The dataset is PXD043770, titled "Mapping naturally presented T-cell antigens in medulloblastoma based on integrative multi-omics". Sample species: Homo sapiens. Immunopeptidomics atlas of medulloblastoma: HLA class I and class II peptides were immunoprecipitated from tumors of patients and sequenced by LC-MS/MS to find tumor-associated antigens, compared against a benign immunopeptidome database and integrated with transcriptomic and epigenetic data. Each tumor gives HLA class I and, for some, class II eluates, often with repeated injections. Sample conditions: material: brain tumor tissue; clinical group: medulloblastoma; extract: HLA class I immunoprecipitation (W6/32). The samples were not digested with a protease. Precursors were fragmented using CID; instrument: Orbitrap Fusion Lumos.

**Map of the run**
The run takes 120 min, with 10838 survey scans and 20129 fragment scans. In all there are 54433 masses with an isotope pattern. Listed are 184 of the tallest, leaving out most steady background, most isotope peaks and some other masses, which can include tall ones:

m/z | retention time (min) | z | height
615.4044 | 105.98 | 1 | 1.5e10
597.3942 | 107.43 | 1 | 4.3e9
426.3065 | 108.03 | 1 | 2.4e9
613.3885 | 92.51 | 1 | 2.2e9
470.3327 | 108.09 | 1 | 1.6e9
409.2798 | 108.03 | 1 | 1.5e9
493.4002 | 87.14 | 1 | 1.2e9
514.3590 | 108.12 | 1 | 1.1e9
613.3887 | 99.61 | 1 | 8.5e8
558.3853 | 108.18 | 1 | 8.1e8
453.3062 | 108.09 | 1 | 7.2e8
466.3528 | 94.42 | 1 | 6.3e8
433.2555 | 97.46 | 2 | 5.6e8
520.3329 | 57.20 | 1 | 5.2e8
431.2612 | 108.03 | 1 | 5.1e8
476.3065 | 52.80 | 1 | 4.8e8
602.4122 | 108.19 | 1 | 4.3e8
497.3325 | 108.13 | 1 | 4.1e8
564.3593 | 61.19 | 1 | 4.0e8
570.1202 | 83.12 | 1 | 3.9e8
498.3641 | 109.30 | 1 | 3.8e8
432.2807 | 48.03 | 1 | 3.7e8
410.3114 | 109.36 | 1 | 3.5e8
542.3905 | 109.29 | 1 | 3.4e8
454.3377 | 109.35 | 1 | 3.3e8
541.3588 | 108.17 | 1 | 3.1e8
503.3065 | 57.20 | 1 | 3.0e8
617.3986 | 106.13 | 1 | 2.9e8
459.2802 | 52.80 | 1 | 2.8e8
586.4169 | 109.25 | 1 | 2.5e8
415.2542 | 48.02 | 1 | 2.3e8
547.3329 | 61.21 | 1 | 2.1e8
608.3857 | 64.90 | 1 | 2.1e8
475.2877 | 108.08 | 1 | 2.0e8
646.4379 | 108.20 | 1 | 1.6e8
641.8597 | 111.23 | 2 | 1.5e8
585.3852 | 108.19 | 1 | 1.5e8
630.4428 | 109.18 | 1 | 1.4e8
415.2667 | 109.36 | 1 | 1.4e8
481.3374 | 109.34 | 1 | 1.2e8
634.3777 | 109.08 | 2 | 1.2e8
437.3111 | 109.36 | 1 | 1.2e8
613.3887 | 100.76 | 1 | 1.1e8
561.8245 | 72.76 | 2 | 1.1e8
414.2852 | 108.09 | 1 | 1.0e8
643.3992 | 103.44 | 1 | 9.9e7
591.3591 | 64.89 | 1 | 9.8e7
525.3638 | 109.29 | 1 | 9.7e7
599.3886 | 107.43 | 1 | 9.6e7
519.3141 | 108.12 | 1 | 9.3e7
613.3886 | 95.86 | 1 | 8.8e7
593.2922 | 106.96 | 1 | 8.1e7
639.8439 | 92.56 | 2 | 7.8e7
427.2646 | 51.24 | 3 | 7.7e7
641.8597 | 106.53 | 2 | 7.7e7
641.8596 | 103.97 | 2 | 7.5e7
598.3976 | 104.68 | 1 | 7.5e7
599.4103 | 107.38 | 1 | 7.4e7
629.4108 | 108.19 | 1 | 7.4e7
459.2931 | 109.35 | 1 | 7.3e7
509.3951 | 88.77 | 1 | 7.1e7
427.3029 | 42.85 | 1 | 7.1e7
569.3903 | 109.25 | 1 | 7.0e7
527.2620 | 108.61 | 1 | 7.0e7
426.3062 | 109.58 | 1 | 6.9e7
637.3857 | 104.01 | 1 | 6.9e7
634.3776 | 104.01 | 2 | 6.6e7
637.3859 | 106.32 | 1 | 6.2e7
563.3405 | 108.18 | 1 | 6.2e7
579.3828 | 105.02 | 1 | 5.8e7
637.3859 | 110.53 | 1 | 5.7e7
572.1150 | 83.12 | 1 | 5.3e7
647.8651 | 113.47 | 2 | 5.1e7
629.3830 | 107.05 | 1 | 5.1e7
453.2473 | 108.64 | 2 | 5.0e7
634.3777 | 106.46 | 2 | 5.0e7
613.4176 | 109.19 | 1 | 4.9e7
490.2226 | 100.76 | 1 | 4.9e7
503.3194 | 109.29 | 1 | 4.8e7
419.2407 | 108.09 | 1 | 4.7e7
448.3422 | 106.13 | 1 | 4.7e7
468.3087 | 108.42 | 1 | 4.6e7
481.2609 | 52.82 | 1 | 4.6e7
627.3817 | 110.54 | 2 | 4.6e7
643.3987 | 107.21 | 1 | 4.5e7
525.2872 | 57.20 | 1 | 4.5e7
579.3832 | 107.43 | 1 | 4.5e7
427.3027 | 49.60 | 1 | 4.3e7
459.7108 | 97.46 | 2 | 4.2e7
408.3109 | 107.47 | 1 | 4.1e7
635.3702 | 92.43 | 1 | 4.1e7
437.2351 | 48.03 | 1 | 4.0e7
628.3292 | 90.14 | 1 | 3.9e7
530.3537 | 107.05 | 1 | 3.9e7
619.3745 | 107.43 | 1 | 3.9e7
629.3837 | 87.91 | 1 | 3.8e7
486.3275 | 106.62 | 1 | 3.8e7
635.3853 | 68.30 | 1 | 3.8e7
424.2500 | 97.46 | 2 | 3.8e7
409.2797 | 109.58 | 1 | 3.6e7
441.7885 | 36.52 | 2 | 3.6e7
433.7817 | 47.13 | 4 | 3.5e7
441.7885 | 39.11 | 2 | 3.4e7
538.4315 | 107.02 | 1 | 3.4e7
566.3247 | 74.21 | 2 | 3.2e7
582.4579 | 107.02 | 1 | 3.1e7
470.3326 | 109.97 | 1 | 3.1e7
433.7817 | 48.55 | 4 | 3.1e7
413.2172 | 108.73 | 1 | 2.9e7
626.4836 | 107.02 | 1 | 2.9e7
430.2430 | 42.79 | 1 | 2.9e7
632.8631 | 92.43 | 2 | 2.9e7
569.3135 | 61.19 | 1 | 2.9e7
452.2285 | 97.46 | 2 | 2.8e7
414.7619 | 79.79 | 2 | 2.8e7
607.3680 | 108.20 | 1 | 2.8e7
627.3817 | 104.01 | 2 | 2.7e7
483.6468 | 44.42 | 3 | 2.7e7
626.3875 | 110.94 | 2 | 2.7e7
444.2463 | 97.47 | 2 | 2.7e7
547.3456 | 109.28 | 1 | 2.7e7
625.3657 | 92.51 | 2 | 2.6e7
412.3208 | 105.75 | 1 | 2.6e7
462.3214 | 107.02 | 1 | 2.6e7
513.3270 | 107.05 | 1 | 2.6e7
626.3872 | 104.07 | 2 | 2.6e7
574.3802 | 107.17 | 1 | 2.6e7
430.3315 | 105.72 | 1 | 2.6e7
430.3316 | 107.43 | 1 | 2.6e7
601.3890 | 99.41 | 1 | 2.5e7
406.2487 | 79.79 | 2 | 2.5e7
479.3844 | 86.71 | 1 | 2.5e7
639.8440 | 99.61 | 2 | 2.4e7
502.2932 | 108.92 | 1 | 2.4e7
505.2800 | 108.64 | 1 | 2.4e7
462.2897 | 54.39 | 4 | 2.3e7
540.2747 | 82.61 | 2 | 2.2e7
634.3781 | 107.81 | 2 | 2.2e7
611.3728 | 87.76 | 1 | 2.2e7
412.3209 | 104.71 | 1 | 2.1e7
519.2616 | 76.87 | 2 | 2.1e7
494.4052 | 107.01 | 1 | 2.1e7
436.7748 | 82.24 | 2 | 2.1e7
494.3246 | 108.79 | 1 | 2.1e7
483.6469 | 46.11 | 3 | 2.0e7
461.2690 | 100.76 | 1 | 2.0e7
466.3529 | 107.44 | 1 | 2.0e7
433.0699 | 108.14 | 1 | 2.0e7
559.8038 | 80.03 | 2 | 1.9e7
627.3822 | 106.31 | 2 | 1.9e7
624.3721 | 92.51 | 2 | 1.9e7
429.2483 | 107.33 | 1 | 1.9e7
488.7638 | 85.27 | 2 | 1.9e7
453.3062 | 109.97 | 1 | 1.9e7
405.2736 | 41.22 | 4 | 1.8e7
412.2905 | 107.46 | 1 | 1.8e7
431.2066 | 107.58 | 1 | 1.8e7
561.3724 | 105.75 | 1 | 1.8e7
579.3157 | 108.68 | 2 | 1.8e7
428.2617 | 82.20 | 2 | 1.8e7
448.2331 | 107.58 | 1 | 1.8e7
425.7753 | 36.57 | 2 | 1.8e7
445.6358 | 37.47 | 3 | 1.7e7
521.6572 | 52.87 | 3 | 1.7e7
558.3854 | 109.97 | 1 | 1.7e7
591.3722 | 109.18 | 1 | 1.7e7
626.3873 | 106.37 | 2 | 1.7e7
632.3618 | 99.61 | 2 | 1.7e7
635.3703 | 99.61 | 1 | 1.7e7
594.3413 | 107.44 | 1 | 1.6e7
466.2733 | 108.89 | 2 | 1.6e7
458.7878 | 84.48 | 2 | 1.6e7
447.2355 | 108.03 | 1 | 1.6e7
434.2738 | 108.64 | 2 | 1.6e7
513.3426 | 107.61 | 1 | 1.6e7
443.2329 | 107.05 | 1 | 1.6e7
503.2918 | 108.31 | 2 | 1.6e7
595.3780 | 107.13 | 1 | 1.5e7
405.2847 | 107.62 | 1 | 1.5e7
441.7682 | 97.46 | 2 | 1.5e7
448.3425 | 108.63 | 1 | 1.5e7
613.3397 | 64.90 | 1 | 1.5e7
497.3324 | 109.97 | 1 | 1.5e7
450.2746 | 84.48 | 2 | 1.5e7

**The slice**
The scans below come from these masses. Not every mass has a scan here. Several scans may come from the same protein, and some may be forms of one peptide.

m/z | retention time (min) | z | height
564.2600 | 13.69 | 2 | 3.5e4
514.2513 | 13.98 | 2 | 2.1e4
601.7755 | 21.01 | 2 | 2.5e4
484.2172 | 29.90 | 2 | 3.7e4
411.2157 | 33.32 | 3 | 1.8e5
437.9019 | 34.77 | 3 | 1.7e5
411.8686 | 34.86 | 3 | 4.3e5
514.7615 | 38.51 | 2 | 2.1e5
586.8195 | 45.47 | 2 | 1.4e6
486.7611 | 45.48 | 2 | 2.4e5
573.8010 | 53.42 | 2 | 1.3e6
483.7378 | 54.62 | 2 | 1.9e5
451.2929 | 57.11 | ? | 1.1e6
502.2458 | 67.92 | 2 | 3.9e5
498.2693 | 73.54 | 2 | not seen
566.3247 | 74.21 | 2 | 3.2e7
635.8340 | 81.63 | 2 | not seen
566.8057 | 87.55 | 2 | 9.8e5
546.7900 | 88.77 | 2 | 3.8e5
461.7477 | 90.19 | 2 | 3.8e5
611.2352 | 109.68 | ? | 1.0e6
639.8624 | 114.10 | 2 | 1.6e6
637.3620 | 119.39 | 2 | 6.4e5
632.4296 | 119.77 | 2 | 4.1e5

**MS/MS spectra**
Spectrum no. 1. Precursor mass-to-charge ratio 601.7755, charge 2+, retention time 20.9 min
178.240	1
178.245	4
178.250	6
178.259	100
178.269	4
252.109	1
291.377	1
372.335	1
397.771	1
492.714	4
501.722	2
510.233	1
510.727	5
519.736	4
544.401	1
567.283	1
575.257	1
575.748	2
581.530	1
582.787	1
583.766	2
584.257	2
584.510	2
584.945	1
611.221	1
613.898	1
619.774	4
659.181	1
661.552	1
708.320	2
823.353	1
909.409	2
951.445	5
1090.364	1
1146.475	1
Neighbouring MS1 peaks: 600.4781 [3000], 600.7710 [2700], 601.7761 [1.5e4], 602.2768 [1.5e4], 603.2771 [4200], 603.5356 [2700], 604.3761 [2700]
Assignment: NHKDPESTQF [highly likely]
Protein: NHS-like protein 2 (NHSL2, Q5HYW2)
Assignments: 252.109 is b2 | 510.233 is b9-H2O²⁺ | 510.727 is b9-NH3²⁺ | 575.257 is b5-NH3 | 708.320 is y6 | 823.353 is y7 | 909.409 is b8 | 951.445 is y8

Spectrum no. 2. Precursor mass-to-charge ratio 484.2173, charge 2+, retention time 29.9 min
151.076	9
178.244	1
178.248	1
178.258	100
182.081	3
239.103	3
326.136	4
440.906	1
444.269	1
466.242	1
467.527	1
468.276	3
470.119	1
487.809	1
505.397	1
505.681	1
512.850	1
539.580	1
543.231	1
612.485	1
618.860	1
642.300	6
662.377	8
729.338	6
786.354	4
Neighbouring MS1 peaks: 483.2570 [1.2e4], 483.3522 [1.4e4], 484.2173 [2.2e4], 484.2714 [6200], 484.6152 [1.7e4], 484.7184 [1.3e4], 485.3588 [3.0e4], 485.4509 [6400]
Assignment: NHYQVSGY [almost certain]
Protein: Focal adhesion kinase 1 (PTK2, Q05397)
Assignments: 182.081 is y1 | 239.103 is y2 | 326.136 is y3 | 543.231 is b4 | 642.300 is b5 | 729.338 is b6 | 786.354 is b7

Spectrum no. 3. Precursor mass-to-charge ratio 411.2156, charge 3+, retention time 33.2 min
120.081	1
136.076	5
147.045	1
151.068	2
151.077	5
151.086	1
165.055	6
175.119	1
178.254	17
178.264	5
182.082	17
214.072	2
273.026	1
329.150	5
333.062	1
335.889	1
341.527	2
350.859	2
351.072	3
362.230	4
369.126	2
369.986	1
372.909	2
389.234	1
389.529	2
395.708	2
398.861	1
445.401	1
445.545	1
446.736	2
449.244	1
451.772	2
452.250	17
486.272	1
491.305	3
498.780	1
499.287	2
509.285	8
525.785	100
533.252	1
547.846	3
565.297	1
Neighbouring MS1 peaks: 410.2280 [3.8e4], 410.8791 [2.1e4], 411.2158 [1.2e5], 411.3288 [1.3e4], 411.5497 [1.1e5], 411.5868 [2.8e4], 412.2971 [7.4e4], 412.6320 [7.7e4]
Assignment: RHRDPQLFY [almost certain]
Protein: Vacuolar protein sorting-associated protein 18 homolog (VPS18, Q9P253)
Assignments: 120.081 is F immonium | 136.076 is Y immonium | 182.082 is y1 | 329.150 is y2 | 395.708 is b6²⁺ | 452.250 is b7²⁺ | 486.272 is internal-PQLF | 525.785 is b8²⁺ | 565.297 is b4

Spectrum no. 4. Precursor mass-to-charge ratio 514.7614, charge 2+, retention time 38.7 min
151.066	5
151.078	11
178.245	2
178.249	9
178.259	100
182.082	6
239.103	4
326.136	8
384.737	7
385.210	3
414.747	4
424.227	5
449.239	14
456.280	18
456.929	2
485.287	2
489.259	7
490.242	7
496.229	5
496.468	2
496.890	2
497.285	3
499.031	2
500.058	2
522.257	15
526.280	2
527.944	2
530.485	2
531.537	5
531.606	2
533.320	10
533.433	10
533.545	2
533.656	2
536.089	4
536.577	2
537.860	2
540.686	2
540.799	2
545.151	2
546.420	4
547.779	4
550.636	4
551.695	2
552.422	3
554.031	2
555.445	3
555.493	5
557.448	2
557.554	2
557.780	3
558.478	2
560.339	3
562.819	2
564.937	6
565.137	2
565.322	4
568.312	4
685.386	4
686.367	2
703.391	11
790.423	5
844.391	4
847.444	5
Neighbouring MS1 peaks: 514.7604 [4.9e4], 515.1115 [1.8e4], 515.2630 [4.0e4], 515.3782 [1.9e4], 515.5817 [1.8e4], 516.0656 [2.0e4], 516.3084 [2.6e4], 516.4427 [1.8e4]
Assignment: QHQLPVSGY [almost certain]
Protein: Retinoic acid receptor alpha (RARA, P10276)
Assignments: 182.082 is y1 | 239.103 is y2 | 326.136 is y3 | 424.227 is b8²⁺ | 489.259 is b4-H2O | 490.242 is b4-NH3 | 522.257 is y5 | 685.386 is b6-H2O | 686.367 is b6-NH3 | 703.391 is b6 | 790.423 is b7 | 847.444 is b8

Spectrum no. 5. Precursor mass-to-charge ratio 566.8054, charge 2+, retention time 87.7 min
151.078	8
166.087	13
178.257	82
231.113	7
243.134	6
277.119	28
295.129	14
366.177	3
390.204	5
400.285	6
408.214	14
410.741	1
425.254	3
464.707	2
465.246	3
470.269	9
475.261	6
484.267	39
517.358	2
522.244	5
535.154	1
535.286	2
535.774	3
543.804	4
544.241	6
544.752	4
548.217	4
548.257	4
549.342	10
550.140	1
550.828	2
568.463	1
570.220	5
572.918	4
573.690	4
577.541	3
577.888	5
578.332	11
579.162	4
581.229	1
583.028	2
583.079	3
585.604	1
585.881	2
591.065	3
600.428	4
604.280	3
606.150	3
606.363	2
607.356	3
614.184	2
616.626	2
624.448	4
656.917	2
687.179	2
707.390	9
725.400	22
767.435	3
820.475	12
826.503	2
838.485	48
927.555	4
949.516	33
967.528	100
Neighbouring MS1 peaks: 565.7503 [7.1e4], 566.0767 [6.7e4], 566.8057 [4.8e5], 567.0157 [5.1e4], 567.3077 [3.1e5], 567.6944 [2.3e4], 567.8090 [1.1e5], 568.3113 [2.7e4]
Assignment: EVHVLFLEF [almost certain]
Protein: Endoglin (ENG, P17813)
Assignments: 166.087 is y1 | 243.134 is internal-LE | 277.119 is y2-H2O | 295.129 is y2 | 366.177 is b3 | 390.204 is y3-H2O | 408.214 is y3 | 410.741 is b7-H2O²⁺ | 465.246 is b4 | 475.261 is b8-H2O²⁺ | 484.267 is b8²⁺ | 578.332 is b5 | 707.390 is b6-H2O | 725.400 is b6 | 767.435 is y6 | 820.475 is b7-H2O | 838.485 is b7 | 949.516 is b8-H2O | 967.528 is b8

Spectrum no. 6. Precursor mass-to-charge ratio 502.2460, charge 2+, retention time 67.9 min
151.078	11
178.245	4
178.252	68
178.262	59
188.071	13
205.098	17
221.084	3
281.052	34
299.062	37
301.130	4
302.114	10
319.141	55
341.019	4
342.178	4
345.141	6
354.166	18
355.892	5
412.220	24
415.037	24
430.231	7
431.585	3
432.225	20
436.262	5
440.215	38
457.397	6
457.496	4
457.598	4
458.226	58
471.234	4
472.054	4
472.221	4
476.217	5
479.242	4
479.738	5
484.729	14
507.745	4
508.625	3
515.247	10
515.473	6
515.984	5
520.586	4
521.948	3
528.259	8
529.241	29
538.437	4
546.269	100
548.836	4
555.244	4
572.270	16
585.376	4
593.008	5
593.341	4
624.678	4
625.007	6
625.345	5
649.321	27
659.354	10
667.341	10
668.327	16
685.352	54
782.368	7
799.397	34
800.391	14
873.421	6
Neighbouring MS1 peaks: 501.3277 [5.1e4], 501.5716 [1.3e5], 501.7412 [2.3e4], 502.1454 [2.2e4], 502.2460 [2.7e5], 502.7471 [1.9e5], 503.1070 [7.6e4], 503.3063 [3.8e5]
Assignment: ETNIGGLNW [almost certain]
Protein: ER membrane protein complex subunit 1 (EMC1, Q8N766)
Assignments: 205.098 is y1 | 301.130 is y2-H2O | 302.114 is y2-NH3 | 319.141 is y2 | 342.178 is internal-NIGG | 345.141 is b3 | 430.231 is a4 | 432.225 is y3 | 440.215 is b4-H2O | 458.226 is b4 | 471.234 is y4-H2O | 472.221 is y4-NH3 | 515.247 is b5 | 529.241 is y5-NH3 | 546.269 is y5 | 555.244 is b6-NH3 | 572.270 is b6 | 659.354 is y6 | 667.341 is b7-H2O | 668.327 is b7-NH3 | 685.352 is b7 | 782.368 is b8-NH3 | 799.397 is b8

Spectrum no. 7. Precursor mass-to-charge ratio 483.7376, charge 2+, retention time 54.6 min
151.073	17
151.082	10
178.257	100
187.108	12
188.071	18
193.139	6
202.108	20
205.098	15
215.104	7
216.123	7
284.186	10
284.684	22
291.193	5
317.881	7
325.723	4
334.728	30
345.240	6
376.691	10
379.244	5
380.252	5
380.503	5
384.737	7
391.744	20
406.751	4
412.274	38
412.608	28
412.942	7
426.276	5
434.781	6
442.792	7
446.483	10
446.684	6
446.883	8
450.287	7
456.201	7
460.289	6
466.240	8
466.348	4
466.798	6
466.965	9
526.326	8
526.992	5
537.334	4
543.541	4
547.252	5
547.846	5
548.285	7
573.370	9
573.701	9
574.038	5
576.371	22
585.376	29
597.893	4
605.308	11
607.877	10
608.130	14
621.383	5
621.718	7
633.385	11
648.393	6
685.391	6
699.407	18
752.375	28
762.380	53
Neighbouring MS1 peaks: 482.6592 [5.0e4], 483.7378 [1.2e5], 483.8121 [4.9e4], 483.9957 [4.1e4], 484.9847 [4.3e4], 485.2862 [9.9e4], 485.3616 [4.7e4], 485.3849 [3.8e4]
Assignment: DVFGGASKW [almost certain]
Protein: Neuronal pentraxin-2 (NPTX2, P47972)
Assignments: 187.108 is a2 | 205.098 is y1 | 215.104 is b2 | 376.691 is y7²⁺ | 547.252 is b6 | 548.285 is y5 | 605.308 is y6 | 752.375 is y7 | 762.380 is b8

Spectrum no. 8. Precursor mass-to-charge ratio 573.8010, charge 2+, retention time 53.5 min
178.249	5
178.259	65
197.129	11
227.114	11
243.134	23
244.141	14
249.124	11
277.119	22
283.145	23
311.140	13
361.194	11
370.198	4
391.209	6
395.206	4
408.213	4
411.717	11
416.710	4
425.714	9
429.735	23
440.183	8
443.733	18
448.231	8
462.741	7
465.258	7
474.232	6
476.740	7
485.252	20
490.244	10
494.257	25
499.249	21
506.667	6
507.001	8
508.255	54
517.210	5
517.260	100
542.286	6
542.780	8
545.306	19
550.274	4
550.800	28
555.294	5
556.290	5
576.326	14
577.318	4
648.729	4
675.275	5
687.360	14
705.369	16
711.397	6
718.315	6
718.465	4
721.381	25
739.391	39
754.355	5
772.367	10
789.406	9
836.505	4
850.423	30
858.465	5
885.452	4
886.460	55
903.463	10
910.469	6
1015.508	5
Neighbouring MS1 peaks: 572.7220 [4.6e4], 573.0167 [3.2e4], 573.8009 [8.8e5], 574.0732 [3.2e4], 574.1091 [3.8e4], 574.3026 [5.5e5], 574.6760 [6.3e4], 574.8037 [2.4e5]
Assignment: SRFGKYFEI [almost certain]
Protein: Unconventional myosin-Ie (MYO1E, Q12965) (or a close relative)
Assignments: 227.114 is b2-NH3 | 243.134 is y2-H2O | 244.141 is b2 | 361.194 is b6-H2O²⁺ | 370.198 is b6²⁺ | 391.209 is b3 | 408.213 is y3 | 440.183 is internal-YFE | 443.733 is b7²⁺ | 448.231 is b4 | 499.249 is b8-H2O²⁺ | 508.255 is b8²⁺ | 576.326 is b5 | 711.397 is a6 | 721.381 is b6-H2O | 739.391 is b6 | 858.465 is a7 | 885.452 is y7-H2O | 886.460 is b7 | 903.463 is y7 | 1015.508 is b8

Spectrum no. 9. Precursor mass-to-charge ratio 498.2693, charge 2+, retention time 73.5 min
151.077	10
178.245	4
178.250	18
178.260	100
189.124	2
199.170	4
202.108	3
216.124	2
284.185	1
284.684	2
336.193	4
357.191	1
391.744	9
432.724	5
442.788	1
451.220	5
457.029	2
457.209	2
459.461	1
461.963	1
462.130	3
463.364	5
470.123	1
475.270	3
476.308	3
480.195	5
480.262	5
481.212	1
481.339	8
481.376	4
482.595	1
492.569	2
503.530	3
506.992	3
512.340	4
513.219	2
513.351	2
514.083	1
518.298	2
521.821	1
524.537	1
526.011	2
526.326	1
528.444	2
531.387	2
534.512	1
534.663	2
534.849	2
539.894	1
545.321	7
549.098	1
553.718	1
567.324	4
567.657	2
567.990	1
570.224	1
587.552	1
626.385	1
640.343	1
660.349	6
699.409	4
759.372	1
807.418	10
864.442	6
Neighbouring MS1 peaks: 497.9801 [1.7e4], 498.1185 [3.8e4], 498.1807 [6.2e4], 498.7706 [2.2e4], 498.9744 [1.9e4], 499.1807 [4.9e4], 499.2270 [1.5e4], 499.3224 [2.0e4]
Assignment: GRFALDFGL [highly likely]
Protein: Trans-3-hydroxy-L-proline dehydratase (L3HYPDH, Q96EM0)
Assignments: 189.124 is y2 | 336.193 is y3 | 432.724 is b8²⁺ | 451.220 is y4 | 545.321 is b5 | 660.349 is b6 | 807.418 is b7 | 864.442 is b8

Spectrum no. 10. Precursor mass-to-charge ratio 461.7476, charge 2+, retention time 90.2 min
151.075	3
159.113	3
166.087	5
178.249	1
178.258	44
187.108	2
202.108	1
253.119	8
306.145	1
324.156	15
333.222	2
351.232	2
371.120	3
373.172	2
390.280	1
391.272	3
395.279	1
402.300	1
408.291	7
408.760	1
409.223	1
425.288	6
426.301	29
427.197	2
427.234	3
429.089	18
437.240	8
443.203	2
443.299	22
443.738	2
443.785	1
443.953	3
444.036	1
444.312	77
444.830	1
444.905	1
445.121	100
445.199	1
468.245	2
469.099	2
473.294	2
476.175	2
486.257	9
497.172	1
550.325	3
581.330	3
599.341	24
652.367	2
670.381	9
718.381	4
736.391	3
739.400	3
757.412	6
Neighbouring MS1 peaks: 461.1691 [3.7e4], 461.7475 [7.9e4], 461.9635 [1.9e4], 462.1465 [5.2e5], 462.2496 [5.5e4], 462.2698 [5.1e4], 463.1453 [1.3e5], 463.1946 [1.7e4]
Assignment: SVADLLASF [almost certain]
Protein: Ubiquitin thioesterase OTUB1 (OTUB1, Q96FW1)
Assignments: 159.113 is a2 | 166.087 is y1 | 187.108 is b2 | 253.119 is y2 | 306.145 is y3-H2O | 324.156 is y3 | 373.172 is b4 | 437.240 is y4 | 468.245 is b5-H2O | 486.257 is b5 | 550.325 is y5 | 581.330 is b6-H2O | 599.341 is b6 | 652.367 is b7-H2O | 670.381 is b7 | 718.381 is y7-H2O | 736.391 is y7 | 739.400 is b8-H2O | 757.412 is b8

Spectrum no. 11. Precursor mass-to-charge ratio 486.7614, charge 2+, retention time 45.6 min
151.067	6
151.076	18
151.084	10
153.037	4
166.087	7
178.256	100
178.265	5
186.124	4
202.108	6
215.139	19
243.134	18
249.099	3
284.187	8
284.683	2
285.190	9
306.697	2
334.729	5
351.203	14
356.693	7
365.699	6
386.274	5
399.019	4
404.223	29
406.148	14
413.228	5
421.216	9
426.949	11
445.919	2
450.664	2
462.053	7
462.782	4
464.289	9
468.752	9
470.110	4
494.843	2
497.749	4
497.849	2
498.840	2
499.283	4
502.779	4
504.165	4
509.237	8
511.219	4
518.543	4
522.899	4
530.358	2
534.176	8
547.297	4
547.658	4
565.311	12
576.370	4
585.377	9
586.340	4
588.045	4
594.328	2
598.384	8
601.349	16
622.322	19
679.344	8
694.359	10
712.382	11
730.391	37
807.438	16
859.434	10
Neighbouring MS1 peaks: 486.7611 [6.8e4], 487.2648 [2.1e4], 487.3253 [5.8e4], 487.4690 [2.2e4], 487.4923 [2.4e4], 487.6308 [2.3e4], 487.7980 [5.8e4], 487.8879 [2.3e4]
Assignment: IEEHLGKF [almost certain]
Protein: Ribosomal protein uL30-like (RPL7L1, Q6DKI1)
Assignments: 166.087 is y1 | 186.124 is internal-GK | 215.139 is a2 | 243.134 is b2 | 351.203 is y3 | 356.693 is y6-H2O²⁺ | 365.699 is y6²⁺ | 404.223 is b7²⁺ | 421.216 is y7-H2O²⁺ | 464.289 is y4 | 509.237 is b4 | 594.328 is a5 | 601.349 is y5 | 622.322 is b5 | 679.344 is b6 | 712.382 is y6-H2O | 730.391 is y6 | 807.438 is b7 | 859.434 is y7

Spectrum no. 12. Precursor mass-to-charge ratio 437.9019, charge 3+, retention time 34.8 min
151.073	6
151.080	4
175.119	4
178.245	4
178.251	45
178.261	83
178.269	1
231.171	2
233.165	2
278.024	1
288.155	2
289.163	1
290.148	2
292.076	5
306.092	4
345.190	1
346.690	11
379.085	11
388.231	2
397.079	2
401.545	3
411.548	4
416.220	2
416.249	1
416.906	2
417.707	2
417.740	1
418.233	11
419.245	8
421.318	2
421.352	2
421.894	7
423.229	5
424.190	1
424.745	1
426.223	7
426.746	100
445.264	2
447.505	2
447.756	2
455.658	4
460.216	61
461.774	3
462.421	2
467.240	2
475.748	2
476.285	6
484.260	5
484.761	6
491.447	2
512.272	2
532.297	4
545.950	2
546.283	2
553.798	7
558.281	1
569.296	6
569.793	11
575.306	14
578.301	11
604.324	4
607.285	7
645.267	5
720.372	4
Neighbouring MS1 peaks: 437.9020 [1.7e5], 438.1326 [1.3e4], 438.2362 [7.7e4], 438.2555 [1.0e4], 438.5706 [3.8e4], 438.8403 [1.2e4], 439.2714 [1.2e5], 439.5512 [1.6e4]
Assignment: STRDFLFRNR [almost certain]
Protein: Zinc finger protein ZIC 1 (ZIC1, Q15915)
Assignments: 175.119 is y1 | 288.155 is y4-NH3²⁺ | 289.163 is y2 | 345.190 is b3 | 418.233 is y6-NH3²⁺ | 426.746 is y6²⁺ | 445.264 is y3 | 460.216 is b4 | 475.748 is y7-NH3²⁺ | 484.260 is y7²⁺ | 484.761 is y7²⁺+i | 512.272 is b8²⁺ | 553.798 is y8-NH3²⁺ | 569.296 is b9²⁺ | 575.306 is y4-NH3 | 604.324 is y9-NH3²⁺ | 607.285 is b5 | 720.372 is b6

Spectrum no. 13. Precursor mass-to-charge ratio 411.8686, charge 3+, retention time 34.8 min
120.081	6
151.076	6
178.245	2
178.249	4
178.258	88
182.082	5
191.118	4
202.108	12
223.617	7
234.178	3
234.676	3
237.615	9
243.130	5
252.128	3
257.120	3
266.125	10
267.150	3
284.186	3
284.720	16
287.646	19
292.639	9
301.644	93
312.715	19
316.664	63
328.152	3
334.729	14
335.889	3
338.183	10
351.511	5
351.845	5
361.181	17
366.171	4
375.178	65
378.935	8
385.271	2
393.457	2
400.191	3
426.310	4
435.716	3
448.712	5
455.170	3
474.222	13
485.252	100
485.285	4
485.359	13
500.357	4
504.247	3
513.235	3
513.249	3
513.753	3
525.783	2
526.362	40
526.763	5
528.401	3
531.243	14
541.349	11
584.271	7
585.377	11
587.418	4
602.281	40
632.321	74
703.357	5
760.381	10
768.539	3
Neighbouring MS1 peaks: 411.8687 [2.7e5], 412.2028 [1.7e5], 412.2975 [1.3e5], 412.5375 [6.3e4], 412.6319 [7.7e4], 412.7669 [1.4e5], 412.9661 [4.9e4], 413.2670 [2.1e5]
Assignment: AHHGAGAFFRY [almost certain]
Protein: Zinc finger protein ZIC 1 (ZIC1, Q15915)
Assignments: 120.081 is F immonium | 182.082 is y1 | 237.615 is b5²⁺ | 243.130 is y3²⁺ | 257.120 is b6-H2O²⁺ | 266.125 is b6²⁺ | 292.639 is b7-H2O²⁺ | 301.644 is b7²⁺ | 316.664 is y4²⁺ | 328.152 is b3-H2O | 338.183 is y2 | 366.171 is b8-H2O²⁺ | 375.178 is b8²⁺ | 448.712 is b9²⁺ | 474.222 is b5 | 485.252 is y3 | 513.235 is b6-H2O | 513.249 is y9²⁺ | 513.753 is y9²⁺+i | 526.763 is b10²⁺ | 531.243 is b6 | 584.271 is b7-H2O | 602.281 is b7 | 632.321 is y4 | 703.357 is y5 | 760.381 is y6

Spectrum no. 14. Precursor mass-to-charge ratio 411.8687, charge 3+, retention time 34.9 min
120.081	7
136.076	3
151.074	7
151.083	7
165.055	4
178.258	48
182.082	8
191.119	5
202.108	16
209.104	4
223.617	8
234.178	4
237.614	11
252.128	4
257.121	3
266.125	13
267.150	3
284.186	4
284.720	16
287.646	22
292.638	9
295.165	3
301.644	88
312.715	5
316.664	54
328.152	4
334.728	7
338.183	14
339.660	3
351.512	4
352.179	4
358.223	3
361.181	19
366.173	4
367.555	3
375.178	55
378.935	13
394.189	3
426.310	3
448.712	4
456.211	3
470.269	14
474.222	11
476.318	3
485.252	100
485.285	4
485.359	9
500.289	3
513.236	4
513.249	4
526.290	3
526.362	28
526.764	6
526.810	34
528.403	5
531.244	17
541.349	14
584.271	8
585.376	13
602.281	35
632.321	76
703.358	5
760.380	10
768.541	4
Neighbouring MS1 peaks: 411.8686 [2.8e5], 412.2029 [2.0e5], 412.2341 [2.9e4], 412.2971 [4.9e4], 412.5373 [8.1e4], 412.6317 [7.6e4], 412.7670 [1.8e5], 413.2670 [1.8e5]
Same precursor as scan 13 and at about the same time. The peaks in common include that scan's y1, y2, y3, y4, y4²⁺, y5, y6 and y9²⁺.
Assignment: AHHGAGAFFRY [almost certain]
Protein: Zinc finger protein ZIC 1 (ZIC1, Q15915)
Assignments: 120.081 is F immonium | 136.076 is Y immonium | 182.082 is y1 | 209.104 is b2 | 237.614 is b5²⁺ | 257.121 is b6-H2O²⁺ | 266.125 is b6²⁺ | 292.638 is b7-H2O²⁺ | 301.644 is b7²⁺ | 316.664 is y4²⁺ | 328.152 is b3-H2O | 338.183 is y2 | 352.179 is y5²⁺ | 366.173 is b8-H2O²⁺ | 375.178 is b8²⁺ | 448.712 is b9²⁺ | 456.211 is b5-H2O | 474.222 is b5 | 485.252 is y3 | 513.236 is b6-H2O | 513.249 is y9²⁺ | 526.764 is b10²⁺ | 531.244 is b6 | 584.271 is b7-H2O | 602.281 is b7 | 632.321 is y4 | 703.358 is y5 | 760.380 is y6

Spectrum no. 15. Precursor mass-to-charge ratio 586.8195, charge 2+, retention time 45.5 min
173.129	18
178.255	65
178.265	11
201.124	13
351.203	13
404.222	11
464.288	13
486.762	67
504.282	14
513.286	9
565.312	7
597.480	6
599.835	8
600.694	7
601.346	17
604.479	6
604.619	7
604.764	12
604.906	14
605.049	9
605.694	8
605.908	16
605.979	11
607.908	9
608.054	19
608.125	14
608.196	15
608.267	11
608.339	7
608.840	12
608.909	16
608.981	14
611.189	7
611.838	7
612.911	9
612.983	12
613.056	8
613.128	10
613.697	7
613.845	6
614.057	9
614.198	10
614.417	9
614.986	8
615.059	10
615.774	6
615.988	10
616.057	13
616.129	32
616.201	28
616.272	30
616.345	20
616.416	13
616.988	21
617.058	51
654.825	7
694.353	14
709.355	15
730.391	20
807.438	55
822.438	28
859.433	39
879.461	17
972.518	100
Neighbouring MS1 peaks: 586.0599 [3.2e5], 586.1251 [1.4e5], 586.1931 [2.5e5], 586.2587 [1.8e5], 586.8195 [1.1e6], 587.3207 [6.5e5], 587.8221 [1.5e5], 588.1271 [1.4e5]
Relative to scan 11, the neutral mass is about 200.12 Da heavier. The peaks in common include scan 11's y3, y4, y5, y6 and y7. Moved by the same mass, divided by the ion's charge: that scan's b4 to 709.355 (b6 here), b5 to 822.438 (b7 here), b6 to 879.461 (b8 here), b7²⁺ to 504.282 (b9²⁺ here).
Assignment: TVIEEHLGKF [almost certain]
Protein: Ribosomal protein uL30-like (RPL7L1, Q6DKI1)
Assignments: 173.129 is a2 | 201.124 is b2 | 351.203 is y3 | 464.288 is y4 | 486.762 is y8²⁺ | 504.282 is b9²⁺ | 601.346 is y5 | 709.355 is b6 | 730.391 is y6 | 822.438 is b7 | 859.433 is y7 | 879.461 is b8 | 972.518 is y8

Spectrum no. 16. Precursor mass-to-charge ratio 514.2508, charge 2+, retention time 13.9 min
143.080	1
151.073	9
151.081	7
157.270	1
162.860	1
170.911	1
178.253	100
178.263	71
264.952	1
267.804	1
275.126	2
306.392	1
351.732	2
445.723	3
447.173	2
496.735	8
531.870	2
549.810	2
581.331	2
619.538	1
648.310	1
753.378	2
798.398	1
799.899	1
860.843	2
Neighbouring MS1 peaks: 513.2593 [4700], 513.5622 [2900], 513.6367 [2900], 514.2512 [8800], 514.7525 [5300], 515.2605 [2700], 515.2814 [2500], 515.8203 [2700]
Assignment: HHGDTKVAY [highly likely]
Protein: Diphosphomevalonate decarboxylase (MVD, P53602)
Assignments: 275.126 is b2 | 445.723 is y8²⁺ | 447.173 is b4 | 581.331 is y5 | 753.378 is y7

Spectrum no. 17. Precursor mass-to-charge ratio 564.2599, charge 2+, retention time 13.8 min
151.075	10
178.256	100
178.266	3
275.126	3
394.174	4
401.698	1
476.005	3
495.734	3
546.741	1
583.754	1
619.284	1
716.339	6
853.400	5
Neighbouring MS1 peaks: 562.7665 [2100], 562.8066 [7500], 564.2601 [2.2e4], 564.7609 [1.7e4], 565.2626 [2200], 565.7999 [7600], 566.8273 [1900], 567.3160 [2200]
Assignment: HHHPGHVGSY [almost certain]
Protein: Zinc finger protein ZIC 1 (ZIC1, Q15915)
Assignments: 275.126 is b2 | 394.174 is b3-H2O | 401.698 is b7²⁺ | 495.734 is y9²⁺ | 619.284 is y6 | 716.339 is y7 | 853.400 is y8

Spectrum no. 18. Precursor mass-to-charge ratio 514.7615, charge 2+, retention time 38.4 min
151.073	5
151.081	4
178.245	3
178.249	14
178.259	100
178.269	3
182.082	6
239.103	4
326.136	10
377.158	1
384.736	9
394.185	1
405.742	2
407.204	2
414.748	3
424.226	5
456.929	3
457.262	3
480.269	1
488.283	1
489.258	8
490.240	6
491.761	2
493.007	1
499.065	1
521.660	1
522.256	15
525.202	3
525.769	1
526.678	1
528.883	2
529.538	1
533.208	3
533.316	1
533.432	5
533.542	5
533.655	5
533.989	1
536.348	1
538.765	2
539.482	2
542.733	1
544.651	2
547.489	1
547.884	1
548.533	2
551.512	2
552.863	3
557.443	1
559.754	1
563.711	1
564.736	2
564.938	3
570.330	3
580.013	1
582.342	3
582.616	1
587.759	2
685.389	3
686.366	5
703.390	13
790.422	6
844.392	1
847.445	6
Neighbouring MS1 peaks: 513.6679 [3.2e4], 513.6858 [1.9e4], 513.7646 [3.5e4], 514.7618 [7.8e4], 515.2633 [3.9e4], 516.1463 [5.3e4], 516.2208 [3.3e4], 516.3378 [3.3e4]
The same precursor as scan 4 and at about the same time. The peaks in common include that scan's b6, b7, b8, b8²⁺, y1, y2, y3 and y5.
Assignment: QHQLPVSGY [almost certain]
Protein: Retinoic acid receptor alpha (RARA, P10276)
Assignments: 182.082 is y1 | 239.103 is y2 | 326.136 is y3 | 377.158 is b3-NH3 | 394.185 is b3 | 424.226 is b8²⁺ | 489.258 is b4-H2O | 490.240 is b4-NH3 | 522.256 is y5 | 686.366 is b6-NH3 | 703.390 is b6 | 790.422 is b7 | 847.445 is b8

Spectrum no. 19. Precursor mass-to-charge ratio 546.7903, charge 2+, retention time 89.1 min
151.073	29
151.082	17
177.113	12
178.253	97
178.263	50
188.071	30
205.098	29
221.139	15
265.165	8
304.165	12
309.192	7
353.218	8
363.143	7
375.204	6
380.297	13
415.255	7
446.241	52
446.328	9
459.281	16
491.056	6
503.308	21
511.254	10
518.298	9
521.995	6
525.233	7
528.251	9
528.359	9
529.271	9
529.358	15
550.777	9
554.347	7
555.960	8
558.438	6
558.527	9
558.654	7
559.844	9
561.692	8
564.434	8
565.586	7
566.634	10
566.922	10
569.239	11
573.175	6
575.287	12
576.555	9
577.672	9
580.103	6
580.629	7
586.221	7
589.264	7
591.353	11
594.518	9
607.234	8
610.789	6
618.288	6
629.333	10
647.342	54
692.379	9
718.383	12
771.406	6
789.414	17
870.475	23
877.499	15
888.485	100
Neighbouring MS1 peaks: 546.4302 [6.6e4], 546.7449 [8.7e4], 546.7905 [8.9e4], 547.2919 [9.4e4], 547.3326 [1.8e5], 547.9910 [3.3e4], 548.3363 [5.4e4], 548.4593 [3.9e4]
Assignment: TVAEFVAAVW [almost certain]
Protein: Diphosphomevalonate decarboxylase (MVD, P53602)
Assignments: 205.098 is y1 | 304.165 is y2 | 375.204 is y3 | 446.241 is y4 | 629.333 is b6-H2O | 647.342 is b6 | 692.379 is y6 | 718.383 is b7 | 771.406 is b8-H2O | 789.414 is b8 | 870.475 is b9-H2O | 888.485 is b9

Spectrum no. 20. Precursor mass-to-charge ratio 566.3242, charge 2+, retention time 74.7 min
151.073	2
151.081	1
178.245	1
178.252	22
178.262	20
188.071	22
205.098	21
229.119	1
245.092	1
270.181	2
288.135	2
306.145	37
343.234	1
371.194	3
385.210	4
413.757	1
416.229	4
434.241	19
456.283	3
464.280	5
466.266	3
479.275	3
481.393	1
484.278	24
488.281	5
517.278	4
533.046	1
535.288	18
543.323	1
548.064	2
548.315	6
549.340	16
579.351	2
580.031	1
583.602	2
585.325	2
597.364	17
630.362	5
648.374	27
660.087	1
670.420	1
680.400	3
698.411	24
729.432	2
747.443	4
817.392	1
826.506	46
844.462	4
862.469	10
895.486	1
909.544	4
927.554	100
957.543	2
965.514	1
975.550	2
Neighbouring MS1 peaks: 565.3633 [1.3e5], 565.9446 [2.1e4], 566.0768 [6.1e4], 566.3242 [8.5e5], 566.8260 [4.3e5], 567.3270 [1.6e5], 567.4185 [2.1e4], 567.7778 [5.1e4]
Assignment: GVIDVITKTW [almost certain]
Protein: Solute carrier family 25 member 32 (SLC25A32, Q9H2D1)
Assignments: 205.098 is y1 | 229.119 is internal-ID | 270.181 is b3 | 288.135 is y2-H2O | 306.145 is y2 | 343.234 is internal-ITK | 385.210 is b4 | 413.757 is b8²⁺ | 416.229 is y3-H2O | 434.241 is y3 | 456.283 is a5 | 464.280 is b9²⁺ | 466.266 is b5-H2O | 479.275 is y8-H2O²⁺ | 484.278 is b5 | 488.281 is y8²⁺ | 517.278 is y4-H2O | 535.288 is y4 | 579.351 is b6-H2O | 597.364 is b6 | 630.362 is y5-H2O | 648.374 is y5 | 680.400 is b7-H2O | 698.411 is b7 | 729.432 is y6-H2O | 747.443 is y6 | 826.506 is b8 | 844.462 is y7-H2O | 862.469 is y7 | 909.544 is b9-H2O | 927.554 is b9 | 957.543 is y8-H2O | 975.550 is y8

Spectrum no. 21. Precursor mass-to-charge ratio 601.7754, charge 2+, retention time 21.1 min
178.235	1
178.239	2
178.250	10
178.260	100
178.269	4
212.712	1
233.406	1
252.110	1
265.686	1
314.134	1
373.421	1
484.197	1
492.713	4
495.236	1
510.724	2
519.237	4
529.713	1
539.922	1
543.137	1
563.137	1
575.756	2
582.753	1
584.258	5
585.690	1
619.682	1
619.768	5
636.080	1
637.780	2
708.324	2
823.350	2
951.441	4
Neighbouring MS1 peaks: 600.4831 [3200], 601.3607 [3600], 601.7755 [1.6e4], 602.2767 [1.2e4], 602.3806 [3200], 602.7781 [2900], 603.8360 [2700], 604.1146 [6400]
Same precursor as scan 1 and at about the same time. The peaks in common include that scan's b2, y6, y7 and y8.
Assignment: NHKDPESTQF [highly likely]
Protein: NHS-like protein 2 (NHSL2, Q5HYW2)
Assignments: 252.110 is b2 | 495.236 is b4 | 510.724 is b9-NH3²⁺ | 519.237 is b9²⁺ | 708.324 is y6 | 823.350 is y7 | 951.441 is y8

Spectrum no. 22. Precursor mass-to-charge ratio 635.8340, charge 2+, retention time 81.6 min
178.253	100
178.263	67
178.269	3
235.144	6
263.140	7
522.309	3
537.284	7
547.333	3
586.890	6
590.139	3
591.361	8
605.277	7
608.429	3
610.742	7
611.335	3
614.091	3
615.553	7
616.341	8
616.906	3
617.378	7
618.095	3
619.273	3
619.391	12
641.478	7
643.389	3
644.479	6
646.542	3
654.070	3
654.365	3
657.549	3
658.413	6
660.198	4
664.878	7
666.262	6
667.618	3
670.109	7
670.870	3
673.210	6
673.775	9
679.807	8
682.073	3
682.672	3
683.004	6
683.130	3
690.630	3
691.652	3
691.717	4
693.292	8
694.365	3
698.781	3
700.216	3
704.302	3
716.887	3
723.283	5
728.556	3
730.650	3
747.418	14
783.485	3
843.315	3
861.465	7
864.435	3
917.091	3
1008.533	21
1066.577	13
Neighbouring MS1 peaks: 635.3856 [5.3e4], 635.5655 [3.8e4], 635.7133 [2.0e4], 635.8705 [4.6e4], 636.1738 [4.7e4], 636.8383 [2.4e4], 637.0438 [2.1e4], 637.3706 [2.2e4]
Assignment: YVFNPIFGKW [almost certain]
Protein: ER membrane protein complex subunit 1 (EMC1, Q8N766)
Assignments: 235.144 is a2 | 263.140 is b2 | 537.284 is y4 | 747.418 is y6 | 861.465 is y7 | 864.435 is b7-NH3 | 1008.533 is y8 | 1066.577 is b9

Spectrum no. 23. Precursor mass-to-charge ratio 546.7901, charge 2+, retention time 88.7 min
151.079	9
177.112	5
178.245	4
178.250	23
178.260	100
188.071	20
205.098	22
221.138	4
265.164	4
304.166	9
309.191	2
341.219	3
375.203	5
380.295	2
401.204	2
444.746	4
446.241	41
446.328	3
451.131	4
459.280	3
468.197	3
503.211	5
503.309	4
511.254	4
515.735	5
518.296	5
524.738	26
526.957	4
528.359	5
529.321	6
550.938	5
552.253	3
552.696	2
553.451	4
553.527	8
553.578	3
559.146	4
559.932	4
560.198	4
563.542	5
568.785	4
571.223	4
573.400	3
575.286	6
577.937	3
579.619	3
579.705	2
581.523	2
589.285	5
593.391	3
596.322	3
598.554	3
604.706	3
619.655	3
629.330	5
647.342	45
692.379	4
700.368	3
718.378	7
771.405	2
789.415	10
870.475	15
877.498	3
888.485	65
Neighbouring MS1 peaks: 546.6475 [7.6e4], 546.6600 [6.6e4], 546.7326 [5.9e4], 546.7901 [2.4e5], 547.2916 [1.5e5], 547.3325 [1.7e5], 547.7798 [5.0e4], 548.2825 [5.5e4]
The same precursor as scan 19 and at about the same time. Recurring here: scan 19's b7, b8, b9, y1, y2, y3, y4 and y6.
Assignment: TVAEFVAAVW [almost certain]
Protein: Diphosphomevalonate decarboxylase (MVD, P53602)
Assignments: 205.098 is y1 | 304.166 is y2 | 341.219 is internal-VAAV | 375.203 is y3 | 401.204 is b4 | 446.241 is y4 | 629.330 is b6-H2O | 647.342 is b6 | 692.379 is y6 | 700.368 is b7-H2O | 718.378 is b7 | 771.405 is b8-H2O | 789.415 is b8 | 870.475 is b9-H2O | 888.485 is b9

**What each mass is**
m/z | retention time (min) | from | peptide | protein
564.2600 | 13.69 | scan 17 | HHHPGHVGSY | ZIC1
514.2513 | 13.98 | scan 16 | HHGDTKVAY | MVD
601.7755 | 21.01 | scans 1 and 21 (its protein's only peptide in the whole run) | NHKDPESTQF | NHSL2 (rests on one peptide)
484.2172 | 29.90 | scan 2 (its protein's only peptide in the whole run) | NHYQVSGY | PTK2 (rests on one peptide)
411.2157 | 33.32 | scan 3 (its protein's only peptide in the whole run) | RHRDPQLFY | VPS18 (rests on one peptide)
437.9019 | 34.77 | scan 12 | STRDFLFRNR | ZIC1
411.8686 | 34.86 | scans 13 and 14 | AHHGAGAFFRY | ZIC1
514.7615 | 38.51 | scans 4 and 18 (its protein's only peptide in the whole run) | QHQLPVSGY | RARA (rests on one peptide)
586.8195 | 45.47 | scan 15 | TVIEEHLGKF | RPL7L1
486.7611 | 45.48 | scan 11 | IEEHLGKF | RPL7L1
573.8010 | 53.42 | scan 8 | SRFGKYFEI | MYO1E (or a close relative)
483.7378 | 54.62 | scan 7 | DVFGGASKW | NPTX2
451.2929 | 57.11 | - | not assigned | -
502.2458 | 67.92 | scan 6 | ETNIGGLNW | EMC1
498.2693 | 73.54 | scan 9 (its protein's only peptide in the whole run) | GRFALDFGL | L3HYPDH (rests on one peptide)
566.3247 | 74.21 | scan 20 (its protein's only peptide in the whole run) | GVIDVITKTW | SLC25A32 (rests on one peptide)
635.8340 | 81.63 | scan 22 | YVFNPIFGKW | EMC1
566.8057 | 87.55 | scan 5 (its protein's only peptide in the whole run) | EVHVLFLEF | ENG (rests on one peptide)
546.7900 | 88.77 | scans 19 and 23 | TVAEFVAAVW | MVD
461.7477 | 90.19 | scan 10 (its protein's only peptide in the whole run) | SVADLLASF | OTUB1 (rests on one peptide)
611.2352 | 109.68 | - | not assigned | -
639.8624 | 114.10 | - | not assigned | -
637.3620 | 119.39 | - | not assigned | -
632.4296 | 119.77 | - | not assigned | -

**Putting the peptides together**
- Scans 6 and 22: 2 peptides of ER membrane protein complex subunit 1 (EMC1, Q8N766). These scans cover residues 111-119 and 602-611 of its 993 residues.
- Scans 11 and 15: 2 peptides of Ribosomal protein uL30-like (RPL7L1, Q6DKI1). These scans cover residues 180-189 of its 255 residues.
- Scans 12, 13, 14 and 17: 3 peptides of Zinc finger protein ZIC 1 (ZIC1, Q15915). These scans cover residues 80-89, 96-105 and 206-216 of its 447 residues.
- Scans 16, 19 and 23: 2 peptides of Diphosphomevalonate decarboxylase (MVD, P53602). These scans cover residues 294-302 and 318-327 of its 400 residues.